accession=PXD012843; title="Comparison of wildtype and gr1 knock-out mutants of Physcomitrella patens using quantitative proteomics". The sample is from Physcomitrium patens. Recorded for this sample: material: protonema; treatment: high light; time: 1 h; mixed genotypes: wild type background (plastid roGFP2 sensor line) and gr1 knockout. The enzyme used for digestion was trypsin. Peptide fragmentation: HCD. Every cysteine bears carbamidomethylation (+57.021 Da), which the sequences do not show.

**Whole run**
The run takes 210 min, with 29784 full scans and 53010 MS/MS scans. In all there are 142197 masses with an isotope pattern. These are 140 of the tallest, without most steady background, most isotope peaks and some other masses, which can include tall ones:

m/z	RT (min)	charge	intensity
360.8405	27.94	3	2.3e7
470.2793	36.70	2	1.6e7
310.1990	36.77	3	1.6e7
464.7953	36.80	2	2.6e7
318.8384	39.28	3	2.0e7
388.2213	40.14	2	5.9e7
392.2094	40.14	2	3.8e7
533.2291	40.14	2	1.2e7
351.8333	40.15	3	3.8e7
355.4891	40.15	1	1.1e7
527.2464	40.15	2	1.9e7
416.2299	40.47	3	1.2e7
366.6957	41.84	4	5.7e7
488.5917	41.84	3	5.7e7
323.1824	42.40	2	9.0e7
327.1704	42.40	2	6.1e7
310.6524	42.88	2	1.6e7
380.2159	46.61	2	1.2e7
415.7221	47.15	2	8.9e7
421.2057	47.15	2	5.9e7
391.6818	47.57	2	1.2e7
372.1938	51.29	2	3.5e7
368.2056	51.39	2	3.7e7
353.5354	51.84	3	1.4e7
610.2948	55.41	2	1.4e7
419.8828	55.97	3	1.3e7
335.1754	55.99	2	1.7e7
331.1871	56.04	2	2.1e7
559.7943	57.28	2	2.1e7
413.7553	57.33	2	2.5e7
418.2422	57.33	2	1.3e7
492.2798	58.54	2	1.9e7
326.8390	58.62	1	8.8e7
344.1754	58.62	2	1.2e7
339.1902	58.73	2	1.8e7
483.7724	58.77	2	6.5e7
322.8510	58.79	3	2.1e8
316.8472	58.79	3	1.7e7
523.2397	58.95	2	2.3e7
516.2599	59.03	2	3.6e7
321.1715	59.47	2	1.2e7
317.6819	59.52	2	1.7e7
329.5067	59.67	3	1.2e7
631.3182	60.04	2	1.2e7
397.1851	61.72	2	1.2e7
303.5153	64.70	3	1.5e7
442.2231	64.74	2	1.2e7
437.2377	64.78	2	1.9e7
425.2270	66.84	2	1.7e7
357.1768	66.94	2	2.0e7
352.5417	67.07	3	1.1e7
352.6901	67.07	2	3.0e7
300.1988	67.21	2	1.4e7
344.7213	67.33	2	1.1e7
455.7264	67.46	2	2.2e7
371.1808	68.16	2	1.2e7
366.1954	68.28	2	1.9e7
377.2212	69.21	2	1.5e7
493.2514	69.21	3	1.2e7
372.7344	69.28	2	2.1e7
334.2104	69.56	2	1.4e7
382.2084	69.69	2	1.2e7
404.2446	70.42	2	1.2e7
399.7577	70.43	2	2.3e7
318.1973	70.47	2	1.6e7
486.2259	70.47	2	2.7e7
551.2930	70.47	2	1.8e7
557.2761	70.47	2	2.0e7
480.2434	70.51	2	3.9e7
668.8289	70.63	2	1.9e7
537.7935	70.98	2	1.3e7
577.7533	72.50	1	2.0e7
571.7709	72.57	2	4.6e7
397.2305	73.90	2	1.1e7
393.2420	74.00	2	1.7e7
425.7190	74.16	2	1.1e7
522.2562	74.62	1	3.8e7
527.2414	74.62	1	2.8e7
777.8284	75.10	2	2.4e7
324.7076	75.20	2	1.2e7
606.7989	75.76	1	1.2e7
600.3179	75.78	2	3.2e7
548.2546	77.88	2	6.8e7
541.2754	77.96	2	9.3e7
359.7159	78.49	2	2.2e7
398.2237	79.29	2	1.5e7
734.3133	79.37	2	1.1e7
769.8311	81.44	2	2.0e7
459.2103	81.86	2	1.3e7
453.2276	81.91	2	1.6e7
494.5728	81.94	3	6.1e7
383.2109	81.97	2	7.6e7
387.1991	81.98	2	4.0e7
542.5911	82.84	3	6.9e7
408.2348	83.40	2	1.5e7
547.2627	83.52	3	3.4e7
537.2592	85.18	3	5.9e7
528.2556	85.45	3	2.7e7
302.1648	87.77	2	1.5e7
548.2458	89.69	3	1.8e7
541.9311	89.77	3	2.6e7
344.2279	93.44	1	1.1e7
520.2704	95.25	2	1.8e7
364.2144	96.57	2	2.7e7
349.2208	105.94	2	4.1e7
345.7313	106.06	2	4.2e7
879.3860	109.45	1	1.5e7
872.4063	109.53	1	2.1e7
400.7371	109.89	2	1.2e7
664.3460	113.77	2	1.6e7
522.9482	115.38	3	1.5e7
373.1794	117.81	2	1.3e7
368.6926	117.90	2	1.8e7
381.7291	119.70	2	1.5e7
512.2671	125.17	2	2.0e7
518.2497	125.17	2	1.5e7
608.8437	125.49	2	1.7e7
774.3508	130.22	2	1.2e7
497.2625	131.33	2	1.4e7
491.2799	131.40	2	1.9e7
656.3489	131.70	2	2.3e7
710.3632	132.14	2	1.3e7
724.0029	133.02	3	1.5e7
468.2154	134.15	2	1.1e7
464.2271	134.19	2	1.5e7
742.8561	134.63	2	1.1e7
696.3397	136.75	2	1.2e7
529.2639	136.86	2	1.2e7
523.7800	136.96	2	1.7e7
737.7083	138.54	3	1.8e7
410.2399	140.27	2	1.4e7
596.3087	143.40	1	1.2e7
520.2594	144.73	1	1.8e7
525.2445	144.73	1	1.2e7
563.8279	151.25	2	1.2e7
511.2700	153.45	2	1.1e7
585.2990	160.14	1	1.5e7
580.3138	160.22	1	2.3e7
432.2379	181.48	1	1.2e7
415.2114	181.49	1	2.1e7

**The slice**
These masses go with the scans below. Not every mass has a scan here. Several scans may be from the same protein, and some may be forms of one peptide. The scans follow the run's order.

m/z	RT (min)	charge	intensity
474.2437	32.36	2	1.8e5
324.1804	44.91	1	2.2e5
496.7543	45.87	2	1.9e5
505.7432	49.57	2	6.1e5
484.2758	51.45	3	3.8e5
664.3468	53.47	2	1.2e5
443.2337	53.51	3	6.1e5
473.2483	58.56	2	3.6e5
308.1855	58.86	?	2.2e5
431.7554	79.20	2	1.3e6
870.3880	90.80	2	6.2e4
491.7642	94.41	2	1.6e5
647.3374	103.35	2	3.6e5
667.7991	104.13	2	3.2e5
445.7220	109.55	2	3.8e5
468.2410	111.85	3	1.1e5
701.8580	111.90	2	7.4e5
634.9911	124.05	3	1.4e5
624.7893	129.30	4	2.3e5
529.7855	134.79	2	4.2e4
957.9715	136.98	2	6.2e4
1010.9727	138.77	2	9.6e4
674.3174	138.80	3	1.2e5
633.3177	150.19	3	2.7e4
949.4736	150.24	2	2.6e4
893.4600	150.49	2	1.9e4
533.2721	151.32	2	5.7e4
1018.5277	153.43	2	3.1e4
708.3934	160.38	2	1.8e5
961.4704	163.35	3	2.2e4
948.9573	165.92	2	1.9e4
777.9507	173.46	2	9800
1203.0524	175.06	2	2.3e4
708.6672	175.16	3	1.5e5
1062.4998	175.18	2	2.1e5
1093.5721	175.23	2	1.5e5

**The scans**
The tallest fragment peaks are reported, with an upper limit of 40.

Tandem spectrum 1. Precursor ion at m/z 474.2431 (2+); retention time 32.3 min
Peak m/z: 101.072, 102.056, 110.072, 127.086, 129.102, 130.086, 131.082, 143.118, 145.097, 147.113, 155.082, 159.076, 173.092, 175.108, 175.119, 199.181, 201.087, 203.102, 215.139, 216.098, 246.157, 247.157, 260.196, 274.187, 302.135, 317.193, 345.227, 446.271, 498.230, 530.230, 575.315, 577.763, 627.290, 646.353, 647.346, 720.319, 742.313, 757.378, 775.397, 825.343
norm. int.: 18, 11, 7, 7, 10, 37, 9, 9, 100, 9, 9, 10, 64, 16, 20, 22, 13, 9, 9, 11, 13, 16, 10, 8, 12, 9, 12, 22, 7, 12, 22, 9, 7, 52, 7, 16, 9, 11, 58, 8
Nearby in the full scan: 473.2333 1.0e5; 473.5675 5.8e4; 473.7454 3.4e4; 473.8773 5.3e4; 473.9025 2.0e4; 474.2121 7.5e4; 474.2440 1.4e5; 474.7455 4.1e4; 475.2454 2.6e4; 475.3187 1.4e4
Likeliest peptide: TAEAETAVR (near certain, 99%)
Fragment ions:
175.119  y1
274.187  y2
345.227  y3
446.271  y4
575.315  y5
646.353  y6
775.397  y7
173.092  b2
302.135  b3
757.378  y7-H2O
155.082  b2-H2O
145.097  a2
201.087  int. AE
102.056  E immonium

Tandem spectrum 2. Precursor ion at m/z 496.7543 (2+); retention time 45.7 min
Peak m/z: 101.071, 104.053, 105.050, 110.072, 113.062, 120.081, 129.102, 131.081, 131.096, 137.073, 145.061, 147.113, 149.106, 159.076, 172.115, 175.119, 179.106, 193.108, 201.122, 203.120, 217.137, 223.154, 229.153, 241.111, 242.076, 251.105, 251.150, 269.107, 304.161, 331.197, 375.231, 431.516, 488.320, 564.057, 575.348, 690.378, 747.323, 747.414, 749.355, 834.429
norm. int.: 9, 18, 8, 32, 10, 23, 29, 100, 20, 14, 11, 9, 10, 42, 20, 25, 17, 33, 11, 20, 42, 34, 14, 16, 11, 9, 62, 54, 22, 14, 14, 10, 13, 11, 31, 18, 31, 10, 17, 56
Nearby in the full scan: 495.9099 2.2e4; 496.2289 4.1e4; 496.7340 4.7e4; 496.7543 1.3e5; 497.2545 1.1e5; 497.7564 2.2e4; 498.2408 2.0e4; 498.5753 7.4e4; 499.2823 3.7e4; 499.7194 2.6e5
Likeliest peptide: SASGDSITVR (near certain, 99%)
Fragment ions:
175.119  y1
375.231  y3
488.320  y4
575.348  y5
690.378  y6
834.429  y8
159.076  b2
131.081  a2

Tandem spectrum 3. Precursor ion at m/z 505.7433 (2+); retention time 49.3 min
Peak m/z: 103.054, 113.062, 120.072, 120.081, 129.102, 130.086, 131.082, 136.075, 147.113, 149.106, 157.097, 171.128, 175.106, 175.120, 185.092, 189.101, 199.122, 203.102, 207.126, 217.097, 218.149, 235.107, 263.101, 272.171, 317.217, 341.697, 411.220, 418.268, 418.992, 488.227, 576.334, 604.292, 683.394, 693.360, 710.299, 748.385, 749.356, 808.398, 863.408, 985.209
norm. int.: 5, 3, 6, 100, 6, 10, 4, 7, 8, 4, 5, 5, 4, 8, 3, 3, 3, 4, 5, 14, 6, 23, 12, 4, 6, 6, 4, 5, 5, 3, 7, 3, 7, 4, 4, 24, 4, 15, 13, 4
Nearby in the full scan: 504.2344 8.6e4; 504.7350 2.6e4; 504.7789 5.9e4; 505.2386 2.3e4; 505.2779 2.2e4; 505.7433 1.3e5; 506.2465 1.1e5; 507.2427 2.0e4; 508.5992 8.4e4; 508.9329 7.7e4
Likeliest peptide: FDGDSATVAK (near certain, 99%)
Fragment ions:
147.113  y1
218.149  y2
317.217  y3
418.268  y4
576.334  y6
748.385  y8
863.408  y9
263.101  b2
129.102  y1-H2O
130.086  y1-NH3
235.107  a2
120.081  F immonium

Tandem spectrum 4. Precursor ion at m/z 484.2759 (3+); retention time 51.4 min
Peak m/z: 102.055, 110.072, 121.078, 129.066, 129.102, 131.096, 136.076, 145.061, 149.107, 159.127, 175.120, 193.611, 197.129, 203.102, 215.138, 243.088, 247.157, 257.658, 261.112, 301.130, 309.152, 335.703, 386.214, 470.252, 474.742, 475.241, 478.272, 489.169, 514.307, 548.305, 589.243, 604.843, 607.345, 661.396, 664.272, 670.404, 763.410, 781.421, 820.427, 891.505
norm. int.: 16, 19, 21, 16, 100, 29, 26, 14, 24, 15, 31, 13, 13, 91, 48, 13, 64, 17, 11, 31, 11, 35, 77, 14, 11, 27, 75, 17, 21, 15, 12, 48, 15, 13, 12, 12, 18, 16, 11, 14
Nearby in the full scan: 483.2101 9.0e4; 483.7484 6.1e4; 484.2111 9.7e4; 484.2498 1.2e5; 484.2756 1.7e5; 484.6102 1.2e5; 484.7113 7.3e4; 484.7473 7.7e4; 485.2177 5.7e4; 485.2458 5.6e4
Likeliest peptide: EIIRPGN[Deamidated]GVKPNR (near certain, 98%)
Fragment ions:
175.120  y1
386.214  y3
193.611  y3²⁺
514.307  y4
257.658  y4²⁺
670.404  y6
335.703  y6²⁺
470.252  y9²⁺
548.305  y10²⁺
604.843  y11²⁺
661.396  y12²⁺
781.421  b7
763.410  b7-H2O
820.427  b8-H2O
102.055  a1
215.138  a2
478.272  prec-H2O³⁺

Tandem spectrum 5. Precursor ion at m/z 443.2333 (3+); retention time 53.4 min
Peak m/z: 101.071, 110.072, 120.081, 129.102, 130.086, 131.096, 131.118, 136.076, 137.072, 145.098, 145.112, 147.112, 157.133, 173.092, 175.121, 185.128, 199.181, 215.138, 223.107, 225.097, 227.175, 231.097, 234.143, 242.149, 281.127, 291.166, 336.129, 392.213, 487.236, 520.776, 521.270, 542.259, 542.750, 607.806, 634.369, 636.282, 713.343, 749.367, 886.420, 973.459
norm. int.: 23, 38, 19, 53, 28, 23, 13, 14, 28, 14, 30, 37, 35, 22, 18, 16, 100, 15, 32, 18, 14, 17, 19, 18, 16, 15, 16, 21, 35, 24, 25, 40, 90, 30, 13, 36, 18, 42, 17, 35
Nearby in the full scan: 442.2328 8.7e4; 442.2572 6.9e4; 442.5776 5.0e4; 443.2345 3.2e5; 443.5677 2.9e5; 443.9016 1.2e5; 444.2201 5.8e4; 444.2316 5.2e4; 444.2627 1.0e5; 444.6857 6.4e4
Likeliest peptide: LLQSHLDETGSK (near certain, 99%)
Fragment ions:
147.112  y1
234.143  y2
291.166  y3
392.213  y4
636.282  y6
749.367  y7
886.420  y8
973.459  y9
487.236  y9²⁺
607.806  y11²⁺
227.175  b2
129.102  y1-H2O
130.086  y1-NH3
542.259  y10-H2O²⁺
542.750  y10-NH3²⁺
199.181  a2
225.097  int. SH
231.097  int. ET
242.149  int. LQ
101.071  Q immonium
110.072  H immonium

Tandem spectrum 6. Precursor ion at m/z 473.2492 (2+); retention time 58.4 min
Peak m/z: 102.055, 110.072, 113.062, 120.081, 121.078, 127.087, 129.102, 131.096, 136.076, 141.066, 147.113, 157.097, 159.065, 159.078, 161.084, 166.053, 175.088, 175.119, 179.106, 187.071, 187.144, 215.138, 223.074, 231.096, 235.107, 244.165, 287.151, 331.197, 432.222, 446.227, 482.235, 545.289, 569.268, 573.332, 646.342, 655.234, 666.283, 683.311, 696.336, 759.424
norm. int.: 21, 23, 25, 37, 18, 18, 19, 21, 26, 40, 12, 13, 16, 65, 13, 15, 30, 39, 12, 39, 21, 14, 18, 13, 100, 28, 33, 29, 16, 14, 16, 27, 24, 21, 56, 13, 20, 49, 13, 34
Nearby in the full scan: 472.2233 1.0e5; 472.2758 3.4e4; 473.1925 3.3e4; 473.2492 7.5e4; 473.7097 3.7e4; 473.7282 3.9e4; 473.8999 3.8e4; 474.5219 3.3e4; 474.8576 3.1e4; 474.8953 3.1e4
Likeliest peptide: GELTVDSPK (near certain, 99%)
Fragment ions:
147.113  y1
244.165  y2
331.197  y3
446.227  y4
545.289  y5
646.342  y6
759.424  y7
187.071  b2
129.102  y1-H2O
159.078  a2
102.055  E immonium

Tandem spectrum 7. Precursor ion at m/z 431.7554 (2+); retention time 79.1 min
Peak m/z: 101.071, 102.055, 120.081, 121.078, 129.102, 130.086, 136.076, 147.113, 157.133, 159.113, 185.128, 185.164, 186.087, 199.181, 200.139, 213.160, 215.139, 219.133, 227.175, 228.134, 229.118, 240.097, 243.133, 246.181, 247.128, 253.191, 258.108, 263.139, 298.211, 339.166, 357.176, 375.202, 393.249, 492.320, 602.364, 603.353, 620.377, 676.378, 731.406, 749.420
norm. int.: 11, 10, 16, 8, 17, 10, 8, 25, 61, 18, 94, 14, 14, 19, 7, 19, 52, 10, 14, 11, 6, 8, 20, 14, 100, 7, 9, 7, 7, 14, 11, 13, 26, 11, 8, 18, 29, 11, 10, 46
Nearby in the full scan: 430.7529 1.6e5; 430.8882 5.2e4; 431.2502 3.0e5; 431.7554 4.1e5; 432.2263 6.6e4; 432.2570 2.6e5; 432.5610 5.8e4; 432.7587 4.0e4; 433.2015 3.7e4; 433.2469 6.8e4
Likeliest peptide: IEQVFVK (near certain, 99%)
Fragment ions:
147.113  y1
246.181  y2
393.249  y3
492.320  y4
620.377  y5
749.420  y6
243.133  b2
129.102  y1-H2O
130.086  y1-NH3
603.353  y5-NH3
731.406  y6-H2O
215.139  a2
339.166  int. EQV-H2O
357.176  int. EQV
375.202  int. QVF
101.071  Q immonium
102.055  E immonium
120.081  F immonium

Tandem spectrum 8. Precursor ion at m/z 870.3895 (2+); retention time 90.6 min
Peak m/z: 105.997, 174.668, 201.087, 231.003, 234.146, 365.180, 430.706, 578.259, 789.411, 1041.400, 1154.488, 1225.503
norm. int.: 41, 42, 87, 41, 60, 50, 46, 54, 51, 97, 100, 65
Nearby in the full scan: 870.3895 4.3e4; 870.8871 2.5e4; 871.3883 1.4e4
Likeliest peptide: EALNSAIDEEM[Oxidation]TADSK (very likely, 90%)
Fragment ions:
234.146  y2
1041.400  y9
1154.488  y10
1225.503  y11
201.087  b2

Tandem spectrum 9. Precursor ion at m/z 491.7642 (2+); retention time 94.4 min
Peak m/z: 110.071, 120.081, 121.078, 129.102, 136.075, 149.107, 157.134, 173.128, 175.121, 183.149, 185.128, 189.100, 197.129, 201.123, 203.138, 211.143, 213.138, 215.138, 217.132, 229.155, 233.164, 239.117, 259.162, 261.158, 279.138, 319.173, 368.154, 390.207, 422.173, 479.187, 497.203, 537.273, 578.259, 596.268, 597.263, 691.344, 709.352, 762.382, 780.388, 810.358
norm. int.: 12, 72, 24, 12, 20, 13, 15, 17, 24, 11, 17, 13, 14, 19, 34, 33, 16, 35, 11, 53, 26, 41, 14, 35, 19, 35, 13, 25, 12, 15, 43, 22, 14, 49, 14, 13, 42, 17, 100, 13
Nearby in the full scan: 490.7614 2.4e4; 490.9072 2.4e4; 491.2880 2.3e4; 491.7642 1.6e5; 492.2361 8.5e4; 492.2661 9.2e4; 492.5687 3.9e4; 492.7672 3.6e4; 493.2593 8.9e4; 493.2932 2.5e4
Likeliest peptide: ETHEVIAIA (near certain, 99%)
Fragment ions:
203.138  y2
368.154  b3
497.203  b4
596.268  b5
709.352  b6
780.388  b7
185.128  y2-H2O
479.187  b4-H2O
578.259  b5-H2O
691.344  b6-H2O
762.382  b7-H2O
110.071  H immonium

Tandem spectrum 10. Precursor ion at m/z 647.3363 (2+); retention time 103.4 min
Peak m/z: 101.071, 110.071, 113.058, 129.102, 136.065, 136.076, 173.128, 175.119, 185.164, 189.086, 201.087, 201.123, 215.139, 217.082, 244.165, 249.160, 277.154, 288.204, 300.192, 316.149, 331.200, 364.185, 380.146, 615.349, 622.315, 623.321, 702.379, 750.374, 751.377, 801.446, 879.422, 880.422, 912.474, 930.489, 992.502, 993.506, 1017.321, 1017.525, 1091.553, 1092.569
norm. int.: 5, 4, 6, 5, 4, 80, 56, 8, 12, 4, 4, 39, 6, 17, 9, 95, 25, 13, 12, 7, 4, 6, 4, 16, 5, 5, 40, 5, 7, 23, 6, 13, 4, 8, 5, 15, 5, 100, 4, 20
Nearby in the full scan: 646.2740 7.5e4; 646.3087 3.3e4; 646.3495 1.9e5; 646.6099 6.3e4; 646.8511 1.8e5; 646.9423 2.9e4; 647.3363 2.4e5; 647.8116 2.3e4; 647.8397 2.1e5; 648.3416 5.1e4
Likeliest peptide: YISEVSPTEIR (near certain, 99%)
Fragment ions:
175.119  y1
288.204  y2
615.349  y5
702.379  y6
801.446  y7
930.489  y8
1017.525  y9
277.154  b2
364.185  b3
912.474  y8-H2O
249.160  a2
173.128  int. IS-CO
189.086  int. SE-CO
201.123  int. IS
217.082  int. SE
316.149  int. SEV
136.076  Y immonium

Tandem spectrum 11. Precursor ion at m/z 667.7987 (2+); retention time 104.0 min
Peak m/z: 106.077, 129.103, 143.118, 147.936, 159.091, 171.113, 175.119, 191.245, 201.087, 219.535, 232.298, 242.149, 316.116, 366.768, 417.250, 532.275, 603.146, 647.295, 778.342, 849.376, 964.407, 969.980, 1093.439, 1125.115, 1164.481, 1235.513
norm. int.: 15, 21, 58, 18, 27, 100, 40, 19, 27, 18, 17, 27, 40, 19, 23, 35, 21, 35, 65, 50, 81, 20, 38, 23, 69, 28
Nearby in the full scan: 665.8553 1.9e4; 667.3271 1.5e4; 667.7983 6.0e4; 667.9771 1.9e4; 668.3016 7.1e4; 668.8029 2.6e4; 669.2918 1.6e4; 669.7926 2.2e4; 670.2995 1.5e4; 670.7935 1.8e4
Likeliest peptide: VAAEDAMDDIER (near certain, 99%)
Fragment ions:
175.119  y1
417.250  y3
532.275  y4
647.295  y5
778.342  y6
849.376  y7
964.407  y8
1093.439  y9
1164.481  y10
1235.513  y11
171.113  b2
242.149  b3
143.118  a2
201.087  int. AE
316.116  int. AED

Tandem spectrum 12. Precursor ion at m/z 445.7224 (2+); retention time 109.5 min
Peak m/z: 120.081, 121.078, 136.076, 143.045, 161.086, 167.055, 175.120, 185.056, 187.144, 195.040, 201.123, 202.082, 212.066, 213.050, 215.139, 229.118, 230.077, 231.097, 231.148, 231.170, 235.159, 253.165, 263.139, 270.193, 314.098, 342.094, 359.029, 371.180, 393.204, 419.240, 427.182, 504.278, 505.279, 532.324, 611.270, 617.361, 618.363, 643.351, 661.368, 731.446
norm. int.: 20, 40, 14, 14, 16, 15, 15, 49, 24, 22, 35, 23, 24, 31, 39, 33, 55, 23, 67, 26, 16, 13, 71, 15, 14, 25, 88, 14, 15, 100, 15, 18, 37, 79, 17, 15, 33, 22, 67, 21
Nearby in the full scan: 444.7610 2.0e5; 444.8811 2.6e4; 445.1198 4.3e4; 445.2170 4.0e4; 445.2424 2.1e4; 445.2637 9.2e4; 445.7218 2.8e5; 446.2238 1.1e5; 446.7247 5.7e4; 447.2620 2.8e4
Likeliest peptide: DNELRPF (very likely, 95%)
Fragment ions:
263.139  y2
419.240  y3
532.324  y4
661.368  y5
230.077  b2
643.351  y5-H2O
212.066  b2-H2O
213.050  b2-NH3
342.094  b3-NH3
202.082  a2
270.193  int. LR
120.081  F immonium

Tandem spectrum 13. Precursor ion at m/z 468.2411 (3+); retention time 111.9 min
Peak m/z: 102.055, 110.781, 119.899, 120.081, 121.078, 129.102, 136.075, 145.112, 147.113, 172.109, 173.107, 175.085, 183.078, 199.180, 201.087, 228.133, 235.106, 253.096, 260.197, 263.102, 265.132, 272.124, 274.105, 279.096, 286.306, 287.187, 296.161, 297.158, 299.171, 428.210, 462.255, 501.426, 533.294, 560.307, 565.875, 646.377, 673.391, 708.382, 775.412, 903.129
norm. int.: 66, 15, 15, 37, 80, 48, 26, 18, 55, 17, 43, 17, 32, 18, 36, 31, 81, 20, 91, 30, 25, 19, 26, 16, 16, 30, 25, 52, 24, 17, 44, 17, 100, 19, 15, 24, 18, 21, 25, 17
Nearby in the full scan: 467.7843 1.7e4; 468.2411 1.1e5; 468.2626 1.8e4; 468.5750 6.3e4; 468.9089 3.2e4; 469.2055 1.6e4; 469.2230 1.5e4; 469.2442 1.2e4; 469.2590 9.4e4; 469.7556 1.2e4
Likeliest peptide: VQAEAEELASDIK (near certain, 99%)
Fragment ions:
147.113  y1
260.197  y2
462.255  y4
533.294  y5
646.377  y6
775.412  y7
228.133  b2
299.171  b3
428.210  b4
129.102  y1-H2O
272.124  int. AEA
274.105  int. ASD
102.055  E immonium

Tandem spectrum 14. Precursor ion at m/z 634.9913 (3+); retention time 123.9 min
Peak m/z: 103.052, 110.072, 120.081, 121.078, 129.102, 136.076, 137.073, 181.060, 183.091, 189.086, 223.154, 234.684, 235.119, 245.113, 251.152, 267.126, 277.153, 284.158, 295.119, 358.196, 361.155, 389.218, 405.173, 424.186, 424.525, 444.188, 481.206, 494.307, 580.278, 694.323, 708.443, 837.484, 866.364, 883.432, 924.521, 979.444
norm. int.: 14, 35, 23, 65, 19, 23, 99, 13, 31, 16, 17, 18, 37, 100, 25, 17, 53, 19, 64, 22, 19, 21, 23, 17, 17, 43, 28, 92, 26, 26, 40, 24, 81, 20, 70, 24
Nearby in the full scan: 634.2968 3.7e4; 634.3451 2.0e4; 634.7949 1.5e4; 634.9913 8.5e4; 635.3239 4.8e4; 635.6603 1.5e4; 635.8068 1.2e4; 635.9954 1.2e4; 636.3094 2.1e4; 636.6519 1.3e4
Likeliest peptide: HLDDVNDGLSETLPHLK (near certain, 99%)
Fragment ions:
494.307  y4
708.443  y6
837.484  y7
924.521  y8
251.152  b2
481.206  b4
580.278  b5
694.323  b6
405.173  b7²⁺
866.364  b8
979.444  b9
129.102  y1-H2O
223.154  a2
110.072  H immonium

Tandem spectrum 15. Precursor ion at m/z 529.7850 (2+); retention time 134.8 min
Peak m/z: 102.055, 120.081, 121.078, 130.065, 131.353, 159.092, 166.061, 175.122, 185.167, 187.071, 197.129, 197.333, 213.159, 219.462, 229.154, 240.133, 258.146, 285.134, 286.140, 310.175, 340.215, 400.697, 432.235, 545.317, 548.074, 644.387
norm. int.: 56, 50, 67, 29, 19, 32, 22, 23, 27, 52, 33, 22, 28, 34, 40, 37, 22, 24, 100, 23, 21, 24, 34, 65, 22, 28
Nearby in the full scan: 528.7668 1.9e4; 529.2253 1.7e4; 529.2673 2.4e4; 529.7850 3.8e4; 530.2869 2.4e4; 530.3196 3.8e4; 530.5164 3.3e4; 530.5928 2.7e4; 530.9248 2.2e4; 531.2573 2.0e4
Likeliest peptide: EGVEVLAWR (near certain, 99%)
Fragment ions:
175.122  y1
432.235  y3
545.317  y4
644.387  y5
187.071  b2
286.140  b3
102.055  a1
258.146  a3
185.167  int. VL-CO
213.159  int. VL
159.092  W immonium

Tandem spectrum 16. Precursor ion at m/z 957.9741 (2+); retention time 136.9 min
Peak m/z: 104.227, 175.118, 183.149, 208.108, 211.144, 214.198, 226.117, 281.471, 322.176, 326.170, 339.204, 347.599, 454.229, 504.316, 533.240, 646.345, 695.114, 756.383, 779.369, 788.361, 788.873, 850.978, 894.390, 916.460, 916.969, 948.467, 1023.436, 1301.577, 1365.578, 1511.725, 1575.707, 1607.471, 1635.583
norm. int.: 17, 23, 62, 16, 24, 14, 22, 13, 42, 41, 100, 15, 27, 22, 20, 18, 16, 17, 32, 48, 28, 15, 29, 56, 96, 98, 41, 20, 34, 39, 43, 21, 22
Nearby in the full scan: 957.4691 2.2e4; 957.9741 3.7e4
Likeliest peptide: QPIPIDQVEDASGIM[Oxidation]ER picked at isotope +1 (very likely, 90%)
Fragment ions:
175.118  y1
779.369  y7
894.390  y8
1023.436  y9
1365.578  y12
1575.707  y14
788.361  y14²⁺
226.117  b2
339.204  b3
1511.725  y14-CH4SO
208.108  b2-H2O
322.176  b3-NH3
646.345  b6-H2O
948.467  prec-H2O²⁺
183.149  int. PI-CO
211.144  int. PI
326.170  int. PID
454.229  int. PIDQ

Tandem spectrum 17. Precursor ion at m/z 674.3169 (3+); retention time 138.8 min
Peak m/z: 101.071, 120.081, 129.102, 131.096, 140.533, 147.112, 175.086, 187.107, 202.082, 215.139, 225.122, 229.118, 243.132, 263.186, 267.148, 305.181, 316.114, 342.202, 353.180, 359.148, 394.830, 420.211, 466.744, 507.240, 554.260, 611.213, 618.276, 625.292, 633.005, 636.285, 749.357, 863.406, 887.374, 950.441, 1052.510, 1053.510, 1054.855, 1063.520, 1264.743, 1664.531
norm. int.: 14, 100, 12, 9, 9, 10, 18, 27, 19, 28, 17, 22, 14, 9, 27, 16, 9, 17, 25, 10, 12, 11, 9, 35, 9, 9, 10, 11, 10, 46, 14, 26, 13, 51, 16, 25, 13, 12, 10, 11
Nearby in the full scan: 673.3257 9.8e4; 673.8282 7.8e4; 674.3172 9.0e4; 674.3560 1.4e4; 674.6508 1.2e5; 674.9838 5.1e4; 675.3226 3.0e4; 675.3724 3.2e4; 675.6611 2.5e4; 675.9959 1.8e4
Likeliest peptide: ELQSNADEAISNLESDASK (near certain, 99%)
Fragment ions:
147.112  y1
305.181  y3
420.211  y4
507.240  y5
636.285  y6
749.357  y7
863.406  y8
950.441  y9
1063.520  y10
243.132  b2
887.374  b8
129.102  y1-H2O
618.276  y6-H2O
225.122  b2-H2O
353.180  b3-H2O
554.260  b5-H2O
625.292  b6-H2O
215.139  a2
202.082  int. SN
316.114  int. ADE
101.071  Q immonium

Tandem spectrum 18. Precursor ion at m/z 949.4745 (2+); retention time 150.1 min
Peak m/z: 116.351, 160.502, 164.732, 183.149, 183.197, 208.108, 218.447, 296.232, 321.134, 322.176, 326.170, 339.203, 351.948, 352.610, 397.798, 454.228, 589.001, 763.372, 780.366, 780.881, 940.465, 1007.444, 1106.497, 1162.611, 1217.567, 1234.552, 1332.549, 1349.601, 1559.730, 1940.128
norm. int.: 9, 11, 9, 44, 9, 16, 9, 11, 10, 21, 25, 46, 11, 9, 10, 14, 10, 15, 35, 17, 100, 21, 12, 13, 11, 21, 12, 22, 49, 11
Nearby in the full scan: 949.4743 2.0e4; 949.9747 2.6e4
Likeliest peptide: QPIPIDQVEDASGIMER (very likely, 90%)
Fragment ions:
763.372  y7
1007.444  y9
1106.497  y10
1234.552  y11
1349.601  y12
1559.730  y14
780.366  y14²⁺
339.203  b3
1217.567  y11-NH3
1332.549  y12-NH3
208.108  b2-H2O
322.176  b3-NH3
940.465  prec-H2O²⁺
326.170  int. PID
454.228  int. PIDQ

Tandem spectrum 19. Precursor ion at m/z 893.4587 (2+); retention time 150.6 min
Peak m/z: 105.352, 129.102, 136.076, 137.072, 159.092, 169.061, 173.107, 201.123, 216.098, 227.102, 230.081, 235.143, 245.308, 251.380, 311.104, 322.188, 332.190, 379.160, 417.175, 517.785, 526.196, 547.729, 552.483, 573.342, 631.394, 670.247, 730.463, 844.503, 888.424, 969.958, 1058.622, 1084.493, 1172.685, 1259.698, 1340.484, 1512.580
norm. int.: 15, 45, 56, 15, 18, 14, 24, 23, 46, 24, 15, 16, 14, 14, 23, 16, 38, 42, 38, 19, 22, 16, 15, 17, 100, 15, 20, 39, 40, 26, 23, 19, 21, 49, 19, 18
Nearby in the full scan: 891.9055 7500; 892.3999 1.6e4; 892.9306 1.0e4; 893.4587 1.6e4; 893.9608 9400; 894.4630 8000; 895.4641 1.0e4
Likeliest peptide: TNYM[Oxidation]SGGTINVPIVFR picked at isotope +1 (near certain, 99%)
Fragment ions:
322.188  y2
631.394  y5
730.463  y6
844.503  y7
1058.622  y9
1172.685  y11
1259.698  y12
216.098  b2
379.160  b3
526.196  b4
670.247  b6
311.104  int. YM[Oxidation]
136.076  Y immonium

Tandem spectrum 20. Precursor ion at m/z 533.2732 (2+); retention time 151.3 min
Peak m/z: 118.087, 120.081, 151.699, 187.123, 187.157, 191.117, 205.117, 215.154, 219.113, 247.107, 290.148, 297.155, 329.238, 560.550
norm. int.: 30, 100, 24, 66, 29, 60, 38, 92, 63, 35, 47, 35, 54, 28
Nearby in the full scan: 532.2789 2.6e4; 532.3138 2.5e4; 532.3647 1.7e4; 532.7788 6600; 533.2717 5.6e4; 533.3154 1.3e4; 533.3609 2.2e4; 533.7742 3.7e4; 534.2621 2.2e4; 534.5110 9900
Likeliest peptide: AFAAPGAAFGSV (likely, 75%)
Fragment ions:
118.087  y1
205.117  y2
219.113  b2
290.148  b3
191.117  a2
297.155  int. AAPG
120.081  F immonium

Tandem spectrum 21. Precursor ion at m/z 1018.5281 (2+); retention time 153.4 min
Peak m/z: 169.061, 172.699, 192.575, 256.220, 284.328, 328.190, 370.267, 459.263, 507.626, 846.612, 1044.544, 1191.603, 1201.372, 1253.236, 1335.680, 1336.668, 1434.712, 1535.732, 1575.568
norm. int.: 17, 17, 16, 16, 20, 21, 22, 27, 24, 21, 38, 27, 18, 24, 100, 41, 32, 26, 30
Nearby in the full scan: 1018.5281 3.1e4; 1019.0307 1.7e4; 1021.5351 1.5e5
Likeliest peptide: STLAGATVGSFTGGALADNLGR (toss-up, 60%)
Fragment ions:
459.263  y4
1044.544  y11
1191.603  y12
1335.680  y14
1434.712  y15
328.190  y3-NH3

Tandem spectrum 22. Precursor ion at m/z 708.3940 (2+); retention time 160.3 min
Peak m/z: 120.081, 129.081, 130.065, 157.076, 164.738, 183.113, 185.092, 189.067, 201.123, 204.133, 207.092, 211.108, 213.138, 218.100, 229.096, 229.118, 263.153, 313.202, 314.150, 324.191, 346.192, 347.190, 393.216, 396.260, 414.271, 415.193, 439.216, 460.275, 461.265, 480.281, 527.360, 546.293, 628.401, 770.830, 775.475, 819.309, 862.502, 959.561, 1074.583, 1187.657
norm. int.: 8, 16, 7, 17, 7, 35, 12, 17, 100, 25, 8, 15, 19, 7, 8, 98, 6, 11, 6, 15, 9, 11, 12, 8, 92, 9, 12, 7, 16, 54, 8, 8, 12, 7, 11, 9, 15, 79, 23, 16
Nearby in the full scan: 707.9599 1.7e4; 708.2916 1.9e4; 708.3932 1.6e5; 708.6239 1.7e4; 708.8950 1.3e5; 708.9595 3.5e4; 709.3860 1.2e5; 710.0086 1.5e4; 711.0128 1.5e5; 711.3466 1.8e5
Likeliest peptide: EVLDPSFTLPIGK (near certain, 99%)
Fragment ions:
204.133  y2
414.271  y4
527.360  y5
628.401  y6
775.475  y7
862.502  y8
959.561  y9
480.281  y9²⁺
1074.583  y10
1187.657  y11
229.118  b2
396.260  y4-H2O
211.108  b2-H2O
324.191  b3-H2O
439.216  b4-H2O
201.123  a2
185.092  int. PS
546.293  int. PSFTL
120.081  F immonium

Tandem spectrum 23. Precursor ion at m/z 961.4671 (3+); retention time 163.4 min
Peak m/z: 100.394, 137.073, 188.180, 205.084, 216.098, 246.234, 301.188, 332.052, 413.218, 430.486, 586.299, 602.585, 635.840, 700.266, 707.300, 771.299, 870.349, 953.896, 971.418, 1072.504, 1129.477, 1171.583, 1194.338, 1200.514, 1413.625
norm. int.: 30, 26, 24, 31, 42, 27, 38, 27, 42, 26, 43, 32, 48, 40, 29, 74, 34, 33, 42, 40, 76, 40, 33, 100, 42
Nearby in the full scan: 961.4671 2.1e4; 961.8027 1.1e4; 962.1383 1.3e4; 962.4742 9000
Likeliest peptide: SAGITNDVAASALVGAANVAGTTVASGM[Oxidation]M[Oxidation]DK (very likely, 90%)
Fragment ions:
700.266  y6
771.299  y7
870.349  y8
971.418  y9
1129.477  y11
1200.514  y12
1413.625  y14
216.098  b3
1171.583  b13
707.300  y7-CH4SO

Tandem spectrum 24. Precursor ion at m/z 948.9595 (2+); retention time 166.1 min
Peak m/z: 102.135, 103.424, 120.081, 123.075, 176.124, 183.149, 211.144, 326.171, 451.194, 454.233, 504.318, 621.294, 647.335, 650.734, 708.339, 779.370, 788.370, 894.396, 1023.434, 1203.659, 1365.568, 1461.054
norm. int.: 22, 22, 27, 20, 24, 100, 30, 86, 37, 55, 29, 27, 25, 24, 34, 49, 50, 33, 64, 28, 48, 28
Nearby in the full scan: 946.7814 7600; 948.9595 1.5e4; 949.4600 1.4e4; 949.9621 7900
Likeliest peptide: [Gln->pyro-Glu]-QPIPIDQVEDASGIM[Oxidation]ER (near certain, 99%)
Fragment ions:
451.194  y3
621.294  y5
708.339  y6
779.370  y7
894.396  y8
1023.434  y9
1365.568  y12
788.370  y14²⁺
647.335  b6
183.149  int. PI-CO
211.144  int. PI
326.171  int. PID

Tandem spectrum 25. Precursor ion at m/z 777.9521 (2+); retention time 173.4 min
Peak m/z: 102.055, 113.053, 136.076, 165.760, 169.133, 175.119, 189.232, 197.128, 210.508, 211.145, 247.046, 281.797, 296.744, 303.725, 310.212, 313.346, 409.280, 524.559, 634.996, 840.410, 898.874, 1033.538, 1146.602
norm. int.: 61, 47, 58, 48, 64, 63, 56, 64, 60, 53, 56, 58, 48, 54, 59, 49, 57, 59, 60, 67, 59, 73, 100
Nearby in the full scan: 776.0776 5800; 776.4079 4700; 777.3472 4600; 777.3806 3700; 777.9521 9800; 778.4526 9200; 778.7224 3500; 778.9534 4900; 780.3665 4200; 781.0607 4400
Likeliest peptide: VPIVLEDGPISFIR (very likely, 90%)
Fragment ions:
175.119  y1
1033.538  y9
197.128  b2
310.212  b3
409.280  b4
169.133  a2
102.055  E immonium

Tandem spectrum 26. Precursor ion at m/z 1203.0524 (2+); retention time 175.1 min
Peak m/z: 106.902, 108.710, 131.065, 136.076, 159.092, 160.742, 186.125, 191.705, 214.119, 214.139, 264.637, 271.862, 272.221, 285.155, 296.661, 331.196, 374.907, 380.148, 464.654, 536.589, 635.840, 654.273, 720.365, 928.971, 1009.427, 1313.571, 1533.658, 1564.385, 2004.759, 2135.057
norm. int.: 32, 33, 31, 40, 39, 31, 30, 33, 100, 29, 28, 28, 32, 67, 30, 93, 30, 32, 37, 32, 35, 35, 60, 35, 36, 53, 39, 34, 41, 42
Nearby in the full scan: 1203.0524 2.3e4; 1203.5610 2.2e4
Likeliest peptide: NVAAGMTGGLGYFLDEDDTFPSK (toss-up, 60%)
Fragment ions:
331.196  y3
1313.571  y11
1533.658  y13
214.119  b2
285.155  b3
186.125  a2
136.076  Y immonium

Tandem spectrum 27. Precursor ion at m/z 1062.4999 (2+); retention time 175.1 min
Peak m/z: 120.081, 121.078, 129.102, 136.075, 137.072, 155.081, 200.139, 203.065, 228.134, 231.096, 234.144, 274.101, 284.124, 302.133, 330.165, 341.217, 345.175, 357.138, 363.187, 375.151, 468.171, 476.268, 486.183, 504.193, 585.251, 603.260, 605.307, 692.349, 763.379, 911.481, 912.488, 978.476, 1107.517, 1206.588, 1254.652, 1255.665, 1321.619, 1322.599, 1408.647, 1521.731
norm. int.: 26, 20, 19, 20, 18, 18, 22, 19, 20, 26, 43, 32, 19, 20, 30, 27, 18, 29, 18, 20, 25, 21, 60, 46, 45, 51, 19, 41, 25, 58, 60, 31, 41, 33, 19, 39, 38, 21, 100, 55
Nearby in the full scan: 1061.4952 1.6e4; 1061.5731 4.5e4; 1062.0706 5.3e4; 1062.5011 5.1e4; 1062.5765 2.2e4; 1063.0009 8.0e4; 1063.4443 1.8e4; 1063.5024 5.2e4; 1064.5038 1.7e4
Likeliest peptide: SDATEVLSDVENTASELESK (near certain, 99%)
Fragment ions:
234.144  y2
363.187  y3
476.268  y4
605.307  y5
692.349  y6
763.379  y7
978.476  y9
1107.517  y10
1206.588  y11
1321.619  y12
1408.647  y13
1521.731  y14
203.065  b2
274.101  b3
375.151  b4
504.193  b5
603.260  b6
129.102  y1-H2O
345.175  y3-H2O
357.138  b4-H2O
486.183  b5-H2O
585.251  b6-H2O
231.096  int. TE
284.124  int. ATE-H2O
302.133  int. ATE
330.165  int. TEV

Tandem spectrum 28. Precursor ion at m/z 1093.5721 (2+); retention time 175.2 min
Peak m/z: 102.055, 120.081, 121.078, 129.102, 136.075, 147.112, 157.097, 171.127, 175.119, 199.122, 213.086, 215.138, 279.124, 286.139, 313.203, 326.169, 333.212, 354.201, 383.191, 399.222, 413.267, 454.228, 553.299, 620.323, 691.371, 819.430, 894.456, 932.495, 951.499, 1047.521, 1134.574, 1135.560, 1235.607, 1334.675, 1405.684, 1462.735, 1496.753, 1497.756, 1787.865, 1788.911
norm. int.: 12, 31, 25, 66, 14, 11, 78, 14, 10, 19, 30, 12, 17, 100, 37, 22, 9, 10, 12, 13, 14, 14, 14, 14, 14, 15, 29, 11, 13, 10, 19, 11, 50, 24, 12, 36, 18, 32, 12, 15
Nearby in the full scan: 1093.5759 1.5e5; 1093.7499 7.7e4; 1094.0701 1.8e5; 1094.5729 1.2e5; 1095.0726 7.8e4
Likeliest peptide: GVELPDLGAVTSDIQASAESVK (very likely, 90%)
Fragment ions:
147.112  y1
333.212  y3
620.323  y6
932.495  y9
1047.521  y10
1235.607  y12
1334.675  y13
1462.735  y15
894.456  y18²⁺
157.097  b2
286.139  b3
399.222  b4
129.102  a2
213.086  int. PD
326.169  int. LPD
383.191  int. PDLG
454.228  int. PDLGA
553.299  int. PDLGAV
102.055  E immonium

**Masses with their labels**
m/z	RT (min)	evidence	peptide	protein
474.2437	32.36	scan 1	TAEAETAVR	Major facilitator superfamily (MFS) profile domain-containing protein (A9SWL4)
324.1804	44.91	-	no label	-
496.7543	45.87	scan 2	SASGDSITVR	Pyruvate dehydrogenase E1 component subunit beta (A0A2K1IJE6)
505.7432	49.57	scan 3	FDGDSATVAK	Rhodanese domain-containing protein (A9SUK7)
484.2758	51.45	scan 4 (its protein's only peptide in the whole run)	EIIRPGN[Deamidated]GVKPNR	peptidylprolyl isomerase (A0A2K1L9Z1) (rests on one peptide)
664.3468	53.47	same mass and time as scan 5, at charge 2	LLQSHLDETGSK	glutamate synthase (ferredoxin) (A0A7I4EPB0)
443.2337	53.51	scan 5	LLQSHLDETGSK	glutamate synthase (ferredoxin) (A0A7I4EPB0)
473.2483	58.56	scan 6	GELTVDSPK	a variant or close relative of Uncharacterized protein (A0A2K1JN23)
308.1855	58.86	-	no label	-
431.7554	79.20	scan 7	IEQVFVK	glutamate synthase (ferredoxin) (A0A7I4EPB0)
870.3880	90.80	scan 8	EALNSAIDEEM[Oxidation]TADSK	Pyruvate dehydrogenase E1 component subunit beta (A0A2K1IJE6)
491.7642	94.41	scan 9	ETHEVIAIA	glutamate synthase (ferredoxin) (A0A7I4EPB0)
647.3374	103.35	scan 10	YISEVSPTEIR	Major facilitator superfamily (MFS) profile domain-containing protein (A9SWL4)
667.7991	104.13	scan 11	VAAEDAMDDIER	glutamate synthase (ferredoxin) (A0A7I4EPB0)
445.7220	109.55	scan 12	DNELRPF	glutamate synthase (ferredoxin) (A0A7I4EPB0)
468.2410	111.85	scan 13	VQAEAEELASDIK	Rhodanese domain-containing protein (A9SUK7)
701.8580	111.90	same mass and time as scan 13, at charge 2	VQAEAEELASDIK	Rhodanese domain-containing protein (A9SUK7)
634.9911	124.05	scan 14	HLDDVNDGLSETLPHLK	glutamate synthase (ferredoxin) (A0A7I4EPB0)
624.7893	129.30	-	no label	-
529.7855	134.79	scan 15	EGVEVLAWR	glutamate synthase (ferredoxin) (A0A7I4EPB0)
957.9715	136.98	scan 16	QPIPIDQVEDASGIM[Oxidation]ER picked at isotope +1	glutamate synthase (ferredoxin) (A0A7I4EPB0)
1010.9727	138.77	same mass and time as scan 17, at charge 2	ELQSNADEAISNLESDASK	Rhodanese domain-containing protein (A9SUK7)
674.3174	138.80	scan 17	ELQSNADEAISNLESDASK	Rhodanese domain-containing protein (A9SUK7)
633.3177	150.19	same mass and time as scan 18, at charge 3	QPIPIDQVEDASGIMER	glutamate synthase (ferredoxin) (A0A7I4EPB0)
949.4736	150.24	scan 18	QPIPIDQVEDASGIMER	glutamate synthase (ferredoxin) (A0A7I4EPB0)
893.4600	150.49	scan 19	TNYM[Oxidation]SGGTINVPIVFR picked at isotope +1	Pyruvate dehydrogenase E1 component subunit beta (A0A2K1IJE6)
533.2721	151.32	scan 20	AFAAPGAAFGSV (uncertain)	Rhodanese domain-containing protein (A9SUK7), if the peptide is right
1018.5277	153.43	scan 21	STLAGATVGSFTGGALADNLGR (uncertain)	Major facilitator superfamily (MFS) profile domain-containing protein (A9SWL4), if the peptide is right
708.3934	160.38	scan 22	EVLDPSFTLPIGK	Pyruvate dehydrogenase E1 component subunit beta (A0A2K1IJE6)
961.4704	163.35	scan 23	SAGITNDVAASALVGAANVAGTTVASGM[Oxidation]M[Oxidation]DK	Major facilitator superfamily (MFS) profile domain-containing protein (A9SWL4)
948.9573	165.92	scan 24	[Gln->pyro-Glu]-QPIPIDQVEDASGIM[Oxidation]ER	glutamate synthase (ferredoxin) (A0A7I4EPB0)
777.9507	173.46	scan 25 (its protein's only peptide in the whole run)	VPIVLEDGPISFIR	Pyrrolidone-carboxylate peptidase (A0A2K1K699) (rests on one peptide)
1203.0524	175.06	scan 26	NVAAGMTGGLGYFLDEDDTFPSK (uncertain)	glutamate synthase (ferredoxin) (A0A7I4EPB0), if the peptide is right
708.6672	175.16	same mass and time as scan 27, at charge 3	SDATEVLSDVENTASELESK	Rhodanese domain-containing protein (A9SUK7)
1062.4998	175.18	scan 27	SDATEVLSDVENTASELESK	Rhodanese domain-containing protein (A9SUK7)
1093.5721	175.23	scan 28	GVELPDLGAVTSDIQASAESVK	Rhodanese domain-containing protein (A9SUK7)

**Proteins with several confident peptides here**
- Scans 1, 10 and 23: 3 peptides of Major facilitator superfamily (MFS) profile domain-containing protein (LOC112277325, A9SWL4). These scans cover residues 220-230, 296-304 and 376-406 of its 548 residues. Scan 21 may belong here too.
- Scans 2, 8, 19 and 22: 4 peptides of Pyruvate dehydrogenase E1 component subunit beta (LOC112275926, A0A2K1IJE6). These scans cover residues 39-64, 142-157 and 227-239 of its 379 residues.
- Scans 3, 13, 17, 27 and 28: 5 peptides of Rhodanese domain-containing protein (LOC112287651, A9SUK7). These scans cover residues 227-236, 423-444 and 453-504 of its 567 residues. Scan 20 may belong here too.
- Scans 5, 7, 9, 11, 12, 14, 15, 16, 18 and 24: 8 peptides of glutamate synthase (ferredoxin) (LOC112286024, A0A7I4EPB0). These scans cover residues 209-217, 237-255, 370-376, 958-974, 988-996, 1018-1034 and 1568-1579 of its 1648 residues. Scan 26 may belong here too.